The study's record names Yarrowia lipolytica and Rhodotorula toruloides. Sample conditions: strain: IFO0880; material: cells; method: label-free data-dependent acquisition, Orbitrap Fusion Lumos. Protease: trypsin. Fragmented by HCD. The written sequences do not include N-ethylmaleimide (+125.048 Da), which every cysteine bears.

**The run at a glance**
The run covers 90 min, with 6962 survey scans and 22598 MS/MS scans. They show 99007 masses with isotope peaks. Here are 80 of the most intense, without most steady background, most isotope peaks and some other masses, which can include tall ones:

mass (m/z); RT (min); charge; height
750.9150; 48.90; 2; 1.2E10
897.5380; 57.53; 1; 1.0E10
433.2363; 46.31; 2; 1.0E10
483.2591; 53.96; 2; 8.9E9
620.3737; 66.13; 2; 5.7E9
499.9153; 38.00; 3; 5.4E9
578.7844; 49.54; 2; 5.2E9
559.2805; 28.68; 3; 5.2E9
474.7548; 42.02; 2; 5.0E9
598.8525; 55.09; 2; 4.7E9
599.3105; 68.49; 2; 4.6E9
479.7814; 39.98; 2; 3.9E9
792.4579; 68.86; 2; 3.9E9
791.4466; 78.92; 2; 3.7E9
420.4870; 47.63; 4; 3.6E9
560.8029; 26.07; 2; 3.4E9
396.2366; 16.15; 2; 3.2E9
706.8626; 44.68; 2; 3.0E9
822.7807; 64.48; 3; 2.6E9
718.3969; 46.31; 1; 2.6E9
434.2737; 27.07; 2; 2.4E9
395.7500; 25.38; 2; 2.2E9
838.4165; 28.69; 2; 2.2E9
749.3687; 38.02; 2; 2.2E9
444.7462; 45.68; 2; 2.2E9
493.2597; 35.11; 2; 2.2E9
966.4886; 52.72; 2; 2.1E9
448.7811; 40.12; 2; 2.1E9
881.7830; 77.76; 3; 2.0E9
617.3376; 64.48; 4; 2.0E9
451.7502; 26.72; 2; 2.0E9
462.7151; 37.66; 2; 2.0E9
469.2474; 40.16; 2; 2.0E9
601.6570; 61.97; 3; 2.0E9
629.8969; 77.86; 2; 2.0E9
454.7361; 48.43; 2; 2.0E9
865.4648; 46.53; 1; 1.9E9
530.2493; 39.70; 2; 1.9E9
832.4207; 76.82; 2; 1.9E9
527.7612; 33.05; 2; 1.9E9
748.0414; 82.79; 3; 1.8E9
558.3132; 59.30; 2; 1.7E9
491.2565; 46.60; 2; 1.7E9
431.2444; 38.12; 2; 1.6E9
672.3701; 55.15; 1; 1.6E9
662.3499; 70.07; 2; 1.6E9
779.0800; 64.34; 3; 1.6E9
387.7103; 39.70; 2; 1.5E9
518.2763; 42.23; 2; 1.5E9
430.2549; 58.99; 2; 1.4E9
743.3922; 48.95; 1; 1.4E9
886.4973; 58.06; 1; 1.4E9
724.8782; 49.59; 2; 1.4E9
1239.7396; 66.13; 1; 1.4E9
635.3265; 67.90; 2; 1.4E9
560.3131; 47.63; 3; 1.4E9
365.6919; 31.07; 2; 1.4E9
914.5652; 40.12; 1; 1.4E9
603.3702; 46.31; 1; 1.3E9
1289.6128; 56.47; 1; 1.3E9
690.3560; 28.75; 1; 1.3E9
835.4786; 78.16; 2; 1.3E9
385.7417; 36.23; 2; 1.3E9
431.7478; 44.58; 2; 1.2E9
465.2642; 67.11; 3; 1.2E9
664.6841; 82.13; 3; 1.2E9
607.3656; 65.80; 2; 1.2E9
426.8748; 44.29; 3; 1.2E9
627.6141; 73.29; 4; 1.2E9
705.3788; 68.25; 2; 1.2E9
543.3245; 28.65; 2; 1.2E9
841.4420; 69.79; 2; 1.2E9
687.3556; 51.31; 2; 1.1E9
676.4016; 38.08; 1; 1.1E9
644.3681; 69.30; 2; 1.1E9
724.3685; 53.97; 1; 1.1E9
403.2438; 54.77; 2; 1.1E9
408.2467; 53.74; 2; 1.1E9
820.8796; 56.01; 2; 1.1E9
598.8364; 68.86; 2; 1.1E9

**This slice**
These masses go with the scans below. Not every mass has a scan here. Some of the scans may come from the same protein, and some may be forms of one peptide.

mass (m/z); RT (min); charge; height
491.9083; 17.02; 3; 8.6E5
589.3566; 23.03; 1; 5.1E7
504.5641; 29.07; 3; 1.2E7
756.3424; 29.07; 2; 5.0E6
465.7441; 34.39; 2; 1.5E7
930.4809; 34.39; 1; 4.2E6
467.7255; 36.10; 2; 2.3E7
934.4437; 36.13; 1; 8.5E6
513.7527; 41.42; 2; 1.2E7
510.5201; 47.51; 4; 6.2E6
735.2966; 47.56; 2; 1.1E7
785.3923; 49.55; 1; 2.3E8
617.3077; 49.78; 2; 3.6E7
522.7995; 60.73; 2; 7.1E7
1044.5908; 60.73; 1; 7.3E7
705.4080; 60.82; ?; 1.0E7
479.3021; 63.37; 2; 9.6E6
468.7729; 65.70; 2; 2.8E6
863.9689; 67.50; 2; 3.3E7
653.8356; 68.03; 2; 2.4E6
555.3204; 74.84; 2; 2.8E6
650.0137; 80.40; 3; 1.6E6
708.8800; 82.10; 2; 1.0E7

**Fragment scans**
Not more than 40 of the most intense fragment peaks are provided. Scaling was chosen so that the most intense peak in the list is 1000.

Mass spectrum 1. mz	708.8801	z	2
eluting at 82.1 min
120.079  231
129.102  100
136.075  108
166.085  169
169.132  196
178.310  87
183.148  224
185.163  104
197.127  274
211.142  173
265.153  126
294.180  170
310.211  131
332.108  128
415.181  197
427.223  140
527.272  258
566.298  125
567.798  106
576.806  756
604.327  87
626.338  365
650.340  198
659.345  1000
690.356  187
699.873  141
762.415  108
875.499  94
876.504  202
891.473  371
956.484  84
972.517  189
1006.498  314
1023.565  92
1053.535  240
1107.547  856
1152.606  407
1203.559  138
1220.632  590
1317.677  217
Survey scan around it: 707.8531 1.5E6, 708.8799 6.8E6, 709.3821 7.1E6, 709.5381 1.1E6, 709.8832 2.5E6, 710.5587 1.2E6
Candidate sequences: {"VPLTDMRPIEVF": "99%"}
Peak identities:
  120.079 immonium F
  166.085 y1
  169.132 a2
  183.148 internal PL-CO
  197.127 b2
  211.142 internal PL
  265.153 y2
  310.211 b3
  567.798 b10-H2O 2+
  576.806 b10 2+
  604.327 y5
  626.338 b11 2+
  650.340 y11-H2O 2+
  659.345 y11 2+
  699.873 precursor-H2O 2+
  891.473 y7
  1006.498 y8
  1023.565 b9
  1107.547 y9
  1152.606 b10
  1220.632 y10
  1317.677 y11

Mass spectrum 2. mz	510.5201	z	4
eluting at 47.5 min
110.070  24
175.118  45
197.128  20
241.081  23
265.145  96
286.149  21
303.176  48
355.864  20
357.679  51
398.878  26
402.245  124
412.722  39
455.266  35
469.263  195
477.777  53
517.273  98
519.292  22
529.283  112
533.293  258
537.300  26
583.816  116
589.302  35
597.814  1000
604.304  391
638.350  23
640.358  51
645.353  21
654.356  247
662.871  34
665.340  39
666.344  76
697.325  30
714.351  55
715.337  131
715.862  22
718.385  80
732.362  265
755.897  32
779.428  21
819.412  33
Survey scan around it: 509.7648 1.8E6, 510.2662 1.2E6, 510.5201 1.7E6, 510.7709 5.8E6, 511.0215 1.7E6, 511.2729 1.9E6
Candidate sequences: {"TRRDPPTLQELQSDVQR": "99%"}
Peak identities:
  175.118 y1
  265.145 b4 2+
  286.149 y2-NH3
  303.176 y2
  355.864 b9 3+
  357.679 y6-H2O 2+
  398.878 b10 3+
  402.245 y3
  412.722 b7 2+
  469.263 b8 2+
  517.273 y4
  529.283 b4
  533.293 b9 2+
  537.300 internal PPTLQ
  589.302 b10-NH3 2+
  597.814 b10 2+
  604.304 y5
  645.353 b11-H2O 2+
  654.356 b11 2+
  666.344 internal PPTLQE
  714.351 y6-H2O
  715.337 y6-NH3
  718.385 b12 2+
  732.362 y6
  755.897 y13 2+
  819.412 b14 2+

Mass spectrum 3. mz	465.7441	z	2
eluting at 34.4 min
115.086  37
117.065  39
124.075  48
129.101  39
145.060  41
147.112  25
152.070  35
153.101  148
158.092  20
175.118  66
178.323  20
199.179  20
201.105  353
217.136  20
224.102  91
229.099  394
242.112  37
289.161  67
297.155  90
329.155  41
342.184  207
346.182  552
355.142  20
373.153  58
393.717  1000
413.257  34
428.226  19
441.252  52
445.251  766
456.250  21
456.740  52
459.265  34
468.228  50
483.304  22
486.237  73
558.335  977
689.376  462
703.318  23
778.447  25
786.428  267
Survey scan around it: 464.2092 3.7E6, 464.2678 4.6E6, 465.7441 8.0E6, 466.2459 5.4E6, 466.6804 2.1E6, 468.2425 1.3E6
Candidate sequences: {"GSPMLVGGGR": "99%"}
Peak identities:
  117.065 a2
  145.060 b2
  158.092 y1-NH3
  175.118 y1
  201.105 internal PM-CO
  224.102 b3-H2O
  229.099 internal PM
  242.112 b3
  289.161 y3
  329.155 y4-NH3
  342.184 internal PML
  346.182 y4
  355.142 b4-H2O
  373.153 b4
  393.717 y8 2+
  428.226 y5-NH3
  441.252 internal PMLV
  445.251 y5
  456.740 precursor-H2O 2+
  468.228 b5-H2O
  486.237 b5
  558.335 y6
  689.376 y7
  786.428 y8

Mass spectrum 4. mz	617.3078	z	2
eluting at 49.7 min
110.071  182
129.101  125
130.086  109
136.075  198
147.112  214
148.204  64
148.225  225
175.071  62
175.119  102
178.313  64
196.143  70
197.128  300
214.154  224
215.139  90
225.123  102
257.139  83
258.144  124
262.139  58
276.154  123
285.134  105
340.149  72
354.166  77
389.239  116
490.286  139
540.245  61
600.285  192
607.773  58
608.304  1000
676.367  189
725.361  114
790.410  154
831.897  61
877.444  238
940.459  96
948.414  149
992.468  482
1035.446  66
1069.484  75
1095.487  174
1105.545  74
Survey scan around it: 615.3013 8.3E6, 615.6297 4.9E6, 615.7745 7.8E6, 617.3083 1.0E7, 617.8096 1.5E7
Candidate sequences: {"QLDSNWTLEK": "99%"}
Peak identities:
  129.101 y1-H2O
  130.086 y1-NH3
  147.112 y1
  197.128 internal TL-H2O
  214.154 a2
  215.139 internal TL
  225.123 b2-NH3
  258.144 y2-H2O
  276.154 y2
  340.149 b3-NH3
  389.239 y3
  490.286 y4
  540.245 b5-H2O
  608.304 precursor-H2O 2+
  676.367 y5
  790.410 y6
  877.444 y7
  940.459 b8-H2O
  992.468 y8
  1069.484 b9-H2O
  1105.545 y9

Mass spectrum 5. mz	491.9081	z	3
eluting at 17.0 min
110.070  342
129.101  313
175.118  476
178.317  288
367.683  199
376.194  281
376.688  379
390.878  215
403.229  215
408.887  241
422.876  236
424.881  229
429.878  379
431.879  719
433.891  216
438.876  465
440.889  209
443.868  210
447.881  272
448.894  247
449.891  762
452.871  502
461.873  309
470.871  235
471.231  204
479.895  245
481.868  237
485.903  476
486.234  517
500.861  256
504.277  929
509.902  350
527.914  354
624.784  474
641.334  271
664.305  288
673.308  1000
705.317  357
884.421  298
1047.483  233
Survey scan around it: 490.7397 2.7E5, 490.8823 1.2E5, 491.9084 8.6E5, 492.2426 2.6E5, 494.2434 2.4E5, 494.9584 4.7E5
Candidate sequences: {"KPSNYDQHTLDR": "99%"}
Peak identities:
  110.070 immonium H
  175.118 y1
  376.194 y6-H2O 2+
  376.688 y6-NH3 2+
  403.229 y3
  485.903 precursor-H2O 3+
  486.234 precursor-NH3 3+
  504.277 y4
  624.784 y10 2+
  641.334 y5
  664.305 y11-H2O 2+
  673.308 y11 2+
  705.317 b6
  884.421 y7
  1047.483 y8

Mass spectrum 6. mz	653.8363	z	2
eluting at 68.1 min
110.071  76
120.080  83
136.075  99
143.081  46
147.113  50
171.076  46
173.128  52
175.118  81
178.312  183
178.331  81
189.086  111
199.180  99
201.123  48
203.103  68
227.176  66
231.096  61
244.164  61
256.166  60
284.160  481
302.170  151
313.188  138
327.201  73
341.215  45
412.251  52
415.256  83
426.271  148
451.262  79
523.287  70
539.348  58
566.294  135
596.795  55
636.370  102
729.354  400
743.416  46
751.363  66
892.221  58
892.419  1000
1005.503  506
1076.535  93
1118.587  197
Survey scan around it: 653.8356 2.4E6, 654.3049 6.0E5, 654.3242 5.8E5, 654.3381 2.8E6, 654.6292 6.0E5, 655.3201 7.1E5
Candidate sequences: {"STLLYYDLYR": "99%"}
Peak identities:
  136.075 immonium Y
  171.076 b2-H2O
  175.118 y1
  189.086 b2
  199.180 internal LL-CO
  227.176 internal LL
  284.160 b3-H2O
  302.170 b3
  415.256 b4
  451.262 y3
  566.294 y4
  729.354 y5
  892.419 y6
  1005.503 y7
  1118.587 y8

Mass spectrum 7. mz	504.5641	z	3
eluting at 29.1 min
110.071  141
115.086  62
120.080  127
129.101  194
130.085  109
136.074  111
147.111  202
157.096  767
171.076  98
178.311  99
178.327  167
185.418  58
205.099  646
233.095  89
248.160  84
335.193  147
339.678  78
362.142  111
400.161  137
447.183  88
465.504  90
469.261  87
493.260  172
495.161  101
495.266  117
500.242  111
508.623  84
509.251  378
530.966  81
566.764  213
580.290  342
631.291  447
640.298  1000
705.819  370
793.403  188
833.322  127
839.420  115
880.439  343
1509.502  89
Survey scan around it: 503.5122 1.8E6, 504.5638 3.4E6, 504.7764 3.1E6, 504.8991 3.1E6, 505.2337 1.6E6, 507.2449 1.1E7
Candidate sequences: {"TMFDHSNVSSASTK": "99%"}
Peak identities:
  110.071 immonium H
  120.080 immonium F
  129.101 y1-H2O
  130.085 y1-NH3
  147.111 y1
  205.099 a2
  233.095 b2
  248.160 y2
  335.193 y3
  400.161 internal FDH
  493.260 y5
  500.242 y10-H2O 2+
  509.251 y10 2+
  566.764 y11 2+
  580.290 y6
  631.291 y12-H2O 2+
  640.298 y12 2+
  705.819 y13 2+
  793.403 y8
  833.322 b7
  880.439 y9

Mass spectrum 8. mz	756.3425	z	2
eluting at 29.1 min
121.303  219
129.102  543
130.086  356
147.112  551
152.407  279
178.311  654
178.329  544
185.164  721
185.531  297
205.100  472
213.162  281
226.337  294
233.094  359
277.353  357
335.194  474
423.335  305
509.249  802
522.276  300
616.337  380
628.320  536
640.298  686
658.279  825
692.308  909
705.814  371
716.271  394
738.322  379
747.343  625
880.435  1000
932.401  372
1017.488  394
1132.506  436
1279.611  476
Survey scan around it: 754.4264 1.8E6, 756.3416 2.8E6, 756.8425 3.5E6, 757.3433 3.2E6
Same neutral mass as scan 7, at another charge and at about the same time. Recurring here: that scan's b2, y1, y3, y9, y10 2+, y12 2+ and y13 2+.
Candidate sequences: {"TMFDHSNVSSASTK": "99%"}
Peak identities:
  129.102 y1-H2O
  130.086 y1-NH3
  147.112 y1
  205.100 a2
  233.094 b2
  335.194 y3
  509.249 y10 2+
  640.298 y12 2+
  705.814 y13 2+
  747.343 precursor-H2O 2+
  880.435 y9
  932.401 b8
  1017.488 y10
  1132.506 y11
  1279.611 y12

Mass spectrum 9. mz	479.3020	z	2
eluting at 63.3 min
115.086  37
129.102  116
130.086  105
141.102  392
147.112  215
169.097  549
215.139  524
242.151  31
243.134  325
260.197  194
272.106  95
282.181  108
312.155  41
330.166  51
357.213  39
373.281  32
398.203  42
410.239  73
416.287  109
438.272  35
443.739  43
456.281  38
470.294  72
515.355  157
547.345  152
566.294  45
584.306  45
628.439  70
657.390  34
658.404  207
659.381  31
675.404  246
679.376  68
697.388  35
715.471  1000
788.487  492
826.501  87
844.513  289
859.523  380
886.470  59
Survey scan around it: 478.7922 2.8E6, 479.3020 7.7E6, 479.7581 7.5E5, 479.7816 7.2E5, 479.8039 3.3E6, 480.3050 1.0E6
Candidate sequences: {"LESIVGVLK": "99%"}
Peak identities:
  129.102 y1-H2O
  130.086 y1-NH3
  147.112 y1
  215.139 a2
  243.134 b2
  260.197 y2
  312.155 b3-H2O
  330.166 b3
  357.213 internal SIVG
  416.287 y4
  470.294 precursor-H2O 2+
  515.355 y5
  628.439 y6
  715.471 y7
  826.501 y8-H2O
  844.513 y8

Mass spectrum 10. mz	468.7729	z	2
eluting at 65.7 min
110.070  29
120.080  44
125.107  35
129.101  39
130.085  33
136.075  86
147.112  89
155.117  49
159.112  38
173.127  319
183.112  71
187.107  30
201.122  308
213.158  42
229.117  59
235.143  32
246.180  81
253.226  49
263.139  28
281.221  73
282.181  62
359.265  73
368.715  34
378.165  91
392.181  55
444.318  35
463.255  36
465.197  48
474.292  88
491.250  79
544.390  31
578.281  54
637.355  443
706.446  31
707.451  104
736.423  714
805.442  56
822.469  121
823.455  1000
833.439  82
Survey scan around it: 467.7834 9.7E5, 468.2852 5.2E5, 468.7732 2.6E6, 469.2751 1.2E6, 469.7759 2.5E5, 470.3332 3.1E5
Candidate sequences: {"LSVYDIVK": "99%"}
Peak identities:
  129.101 y1-H2O
  130.085 y1-NH3
  136.075 immonium Y
  147.112 y1
  159.112 internal SV-CO
  173.127 a2
  183.112 b2-H2O
  187.107 internal SV
  201.122 b2
  213.158 internal IV
  235.143 internal VY-CO
  246.180 y2
  263.139 internal VY
  282.181 b3-H2O
  359.265 y3
  368.715 y6 2+
  378.165 internal VYD
  463.255 b4
  465.197 internal SVYD
  474.292 y4
  578.281 b5
  637.355 y5
  736.423 y6
  805.442 y7-H2O
  823.455 y7
Probable second peptide in the scan: LDYVLALK, charge 2, m/z 467.78; its peaks: b2 229.117, b3 392.181, y4 444.318, b4 491.250, y6 706.446

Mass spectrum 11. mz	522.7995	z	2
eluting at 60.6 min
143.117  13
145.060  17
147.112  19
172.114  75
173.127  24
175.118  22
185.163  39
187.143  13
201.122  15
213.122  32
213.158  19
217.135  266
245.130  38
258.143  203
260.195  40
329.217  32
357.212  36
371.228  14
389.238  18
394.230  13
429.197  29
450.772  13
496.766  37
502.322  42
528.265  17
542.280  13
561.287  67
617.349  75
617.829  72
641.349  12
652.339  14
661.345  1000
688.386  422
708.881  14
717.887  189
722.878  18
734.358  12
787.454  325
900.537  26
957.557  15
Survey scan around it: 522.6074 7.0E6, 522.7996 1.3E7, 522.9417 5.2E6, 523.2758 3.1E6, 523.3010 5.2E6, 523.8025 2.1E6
Candidate sequences: {"SGLVADIEIK": "99%"}
Peak identities:
  145.060 b2
  147.112 y1
  258.143 b3
  260.195 y2
  329.217 a4
  357.212 b4
  371.228 y3-H2O
  389.238 y3
  394.230 y7 2+
  429.197 internal ADIE
  450.772 y8 2+
  502.322 y4
  617.349 y5
  688.386 y6
  787.454 y7
  900.537 y8
  957.557 y9

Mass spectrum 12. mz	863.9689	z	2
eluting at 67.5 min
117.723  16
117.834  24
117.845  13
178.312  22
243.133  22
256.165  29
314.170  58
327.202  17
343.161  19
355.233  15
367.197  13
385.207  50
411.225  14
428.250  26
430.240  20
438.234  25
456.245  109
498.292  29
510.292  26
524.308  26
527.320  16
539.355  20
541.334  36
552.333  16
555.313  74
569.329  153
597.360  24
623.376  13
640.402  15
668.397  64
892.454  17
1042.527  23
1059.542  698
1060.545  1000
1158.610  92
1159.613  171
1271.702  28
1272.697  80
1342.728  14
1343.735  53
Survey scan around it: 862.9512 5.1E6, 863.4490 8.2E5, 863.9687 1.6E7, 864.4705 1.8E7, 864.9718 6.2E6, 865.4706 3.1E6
Candidate sequences: {"AALEALVPASSLSSPSAR": "90%"}
Peak identities:
  243.133 internal LE
  256.165 b3
  314.170 internal ALE
  343.161 internal PASS
  367.197 b4-H2O
  385.207 b4
  428.250 a5
  430.240 y4
  438.234 b5-H2O
  456.245 b5
  541.334 a6
  569.329 b6
  640.402 a7
  668.397 b7
  1059.542 y11
  1158.610 y12
  1271.702 y13
  1342.728 y14

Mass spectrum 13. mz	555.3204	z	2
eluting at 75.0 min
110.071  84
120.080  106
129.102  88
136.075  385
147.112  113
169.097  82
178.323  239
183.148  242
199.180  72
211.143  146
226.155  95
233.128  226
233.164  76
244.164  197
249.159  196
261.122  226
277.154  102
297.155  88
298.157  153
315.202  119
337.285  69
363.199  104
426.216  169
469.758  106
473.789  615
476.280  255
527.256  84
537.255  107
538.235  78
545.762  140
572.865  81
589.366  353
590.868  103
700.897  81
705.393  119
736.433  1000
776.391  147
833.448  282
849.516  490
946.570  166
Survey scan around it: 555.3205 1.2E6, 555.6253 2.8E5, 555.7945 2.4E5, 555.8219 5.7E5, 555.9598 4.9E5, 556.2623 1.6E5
Candidate sequences: {"YPIFILSTR": "99%"}
Peak identities:
  120.080 immonium F
  136.075 immonium Y
  183.148 internal PI-CO
  211.143 internal PI
  233.128 a2
  261.122 b2
  363.199 y3
  473.789 y8 2+
  476.280 y4
  589.366 y5
  736.433 y6
  849.516 y7
  946.570 y8

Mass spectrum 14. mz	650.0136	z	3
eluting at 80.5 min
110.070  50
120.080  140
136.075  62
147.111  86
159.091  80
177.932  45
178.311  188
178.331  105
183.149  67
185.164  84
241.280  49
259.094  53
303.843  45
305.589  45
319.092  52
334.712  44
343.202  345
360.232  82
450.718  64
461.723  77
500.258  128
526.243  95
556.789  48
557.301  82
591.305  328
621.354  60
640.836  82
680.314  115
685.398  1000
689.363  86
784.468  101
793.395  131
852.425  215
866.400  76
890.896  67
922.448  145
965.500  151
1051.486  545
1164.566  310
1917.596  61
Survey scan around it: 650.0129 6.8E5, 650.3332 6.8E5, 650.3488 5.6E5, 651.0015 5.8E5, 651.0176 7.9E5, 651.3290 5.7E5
Candidate sequences: {"HQLWDIEELVPLDGRK": "99%"}
Peak identities:
  110.070 immonium H
  147.111 y1
  159.091 immonium W
  259.094 internal EE
  343.202 y6 2+
  360.232 y3
  461.723 b7 2+
  526.243 b8 2+
  680.314 b5
  685.398 y6
  784.468 y7
  793.395 b6
  922.448 b7
  1051.486 b8
  1164.566 b9

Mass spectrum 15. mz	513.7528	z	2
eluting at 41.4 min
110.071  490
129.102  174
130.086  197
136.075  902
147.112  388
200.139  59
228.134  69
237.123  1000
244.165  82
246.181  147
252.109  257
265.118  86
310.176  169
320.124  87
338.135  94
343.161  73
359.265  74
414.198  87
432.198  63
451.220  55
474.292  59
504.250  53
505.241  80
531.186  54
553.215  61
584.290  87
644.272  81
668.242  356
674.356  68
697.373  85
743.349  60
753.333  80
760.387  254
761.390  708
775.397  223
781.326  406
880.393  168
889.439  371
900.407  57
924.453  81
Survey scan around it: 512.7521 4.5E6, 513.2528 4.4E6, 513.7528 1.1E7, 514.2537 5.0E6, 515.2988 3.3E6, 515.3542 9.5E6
Candidate sequences: {"HNWDDIVK": "99%"}
Peak identities:
  110.071 immonium H
  129.102 y1-H2O
  130.086 y1-NH3
  147.112 y1
  246.181 y2
  252.109 b2
  359.265 y3
  474.292 y4
  505.241 precursor-NH3 2+
  531.186 internal NWDD
  553.215 b4
  668.242 b5
  753.333 a6
  775.397 y6
  781.326 b6
  880.393 b7
  889.439 y7

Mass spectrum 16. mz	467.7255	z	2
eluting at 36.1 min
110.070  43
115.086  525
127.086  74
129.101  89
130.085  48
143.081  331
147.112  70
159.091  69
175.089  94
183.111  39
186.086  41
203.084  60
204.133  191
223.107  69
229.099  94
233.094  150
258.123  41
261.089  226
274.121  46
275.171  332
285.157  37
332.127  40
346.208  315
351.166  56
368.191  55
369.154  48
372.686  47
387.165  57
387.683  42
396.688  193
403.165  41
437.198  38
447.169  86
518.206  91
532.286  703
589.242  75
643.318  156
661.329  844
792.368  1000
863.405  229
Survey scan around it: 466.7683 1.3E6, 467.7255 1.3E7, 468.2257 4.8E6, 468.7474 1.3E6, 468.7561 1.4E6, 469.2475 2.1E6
Candidate sequences: {"AAMEWAAGK": "99%"}
Peak identities:
  115.086 a2
  129.101 y1-H2O
  130.085 y1-NH3
  143.081 b2
  147.112 y1
  159.091 immonium W
  175.089 internal AM-CO
  203.084 internal AM
  204.133 y2
  233.094 internal ME-CO
  258.123 internal WA
  261.089 internal ME
  274.121 b3
  275.171 y3
  332.127 internal AME
  346.208 y4
  369.154 internal EWA-H2O
  387.165 internal EWA
  387.683 y7-H2O 2+
  396.688 y7 2+
  403.165 b4
  447.169 internal MEW
  518.206 internal AMEW
  532.286 y5
  589.242 b5
  643.318 y6-H2O
  661.329 y6
  792.368 y7
  863.405 y8

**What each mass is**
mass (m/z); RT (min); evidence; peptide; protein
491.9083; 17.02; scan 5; KPSNYDQHTLDR; ER-Golgi trafficking TRAPP I complex 85 kDa subunit-domain containing protein (A0A2T0AG07)
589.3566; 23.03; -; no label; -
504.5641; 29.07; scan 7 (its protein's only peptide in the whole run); TMFDHSNVSSASTK; Nitrilase (A0A0K3CDF5) (rests on one peptide)
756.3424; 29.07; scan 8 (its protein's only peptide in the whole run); TMFDHSNVSSASTK; Nitrilase (A0A0K3CDF5) (rests on one peptide)
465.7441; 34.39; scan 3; GSPMLVGGGR; Large ribosomal subunit protein uL4m (A0A0K3C9C1)
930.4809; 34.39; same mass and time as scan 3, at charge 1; GSPMLVGGGR; Large ribosomal subunit protein uL4m (A0A0K3C9C1)
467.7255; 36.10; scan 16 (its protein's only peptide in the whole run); AAMEWAAGK; RHTO0S02e02388g1_1 (A0A061AP44) (rests on one peptide)
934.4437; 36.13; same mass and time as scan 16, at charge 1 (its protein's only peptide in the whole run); AAMEWAAGK; RHTO0S02e02388g1_1 (A0A061AP44) (rests on one peptide)
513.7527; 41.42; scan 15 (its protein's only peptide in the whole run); HNWDDIVK; RHTO0S01e14840g1_1 (A0A061ALB7) (rests on one peptide)
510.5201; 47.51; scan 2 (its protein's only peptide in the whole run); TRRDPPTLQELQSDVQR; RHTO0S13e04544g1_1 (A0A061BCA6) (rests on one peptide)
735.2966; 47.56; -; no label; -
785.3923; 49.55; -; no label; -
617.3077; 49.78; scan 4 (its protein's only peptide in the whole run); QLDSNWTLEK; BY PROTMAP: gi|472585171|gb|EMS22737.1| xaa-pro aminopeptidase [Rhodosporidium toruloides NP11] gi|647400063|emb|CDR45168.1| RHTO0S10e05952g1_1 [Rhodosporidium toruloides] (A0A0K3CFN2) (rests on one peptide)
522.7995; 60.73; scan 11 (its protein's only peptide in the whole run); SGLVADIEIK; RHTO0S08e06458g1_1 (A0A061B1X1) (rests on one peptide)
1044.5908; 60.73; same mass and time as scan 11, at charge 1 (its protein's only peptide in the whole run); SGLVADIEIK; RHTO0S08e06458g1_1 (A0A061B1X1) (rests on one peptide)
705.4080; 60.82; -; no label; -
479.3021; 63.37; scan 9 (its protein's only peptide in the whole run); LESIVGVLK; FGENESH: predicted gene_1.738 protein (A0A0K3C8E4) (rests on one peptide)
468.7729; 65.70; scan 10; LSVYDIVK; Large ribosomal subunit protein uL4m (A0A0K3C9C1)
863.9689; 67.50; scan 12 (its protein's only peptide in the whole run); AALEALVPASSLSSPSAR; Phosphoribosylaminoimidazole carboxylase (A0A2T0AFF2) (rests on one peptide)
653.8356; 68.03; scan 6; STLLYYDLYR; ER-Golgi trafficking TRAPP I complex 85 kDa subunit-domain containing protein (A0A2T0AG07)
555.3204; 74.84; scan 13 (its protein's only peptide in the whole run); YPIFILSTR; BY PROTMAP: gi|472585019|gb|EMS22585.1| ATP-dependent helicase STH1/SNF2 [Rhodosporidium toruloides NP11] gi|647403338|emb|CDR49466.1| RHTO0S27e00276g1_1 [Rhodosporidium toruloides] (A0A0K3CFD9) (rests on one peptide)
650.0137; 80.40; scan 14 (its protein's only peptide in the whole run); HQLWDIEELVPLDGRK; AarF domain-containing kinase (A0A511K9Y4) (rests on one peptide)
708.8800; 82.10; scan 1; VPLTDMRPIEVF; Small COPII coat GTPase SAR1 (A0A511KKG3)

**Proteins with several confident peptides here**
- Scans 3 and 10: 2 peptides of Large ribosomal subunit protein uL4m (FGENESH: predicted gene_2.513, A0A0K3C9C1). These scans cover residues 157-166 and 267-274 of its 342 residues.
- Scans 5 and 6: 2 peptides of ER-Golgi trafficking TRAPP I complex 85 kDa subunit-domain containing protein (AAT19DRAFT_12343, A0A2T0AG07). These scans cover residues 61-72 and 586-595 of its 1515 residues.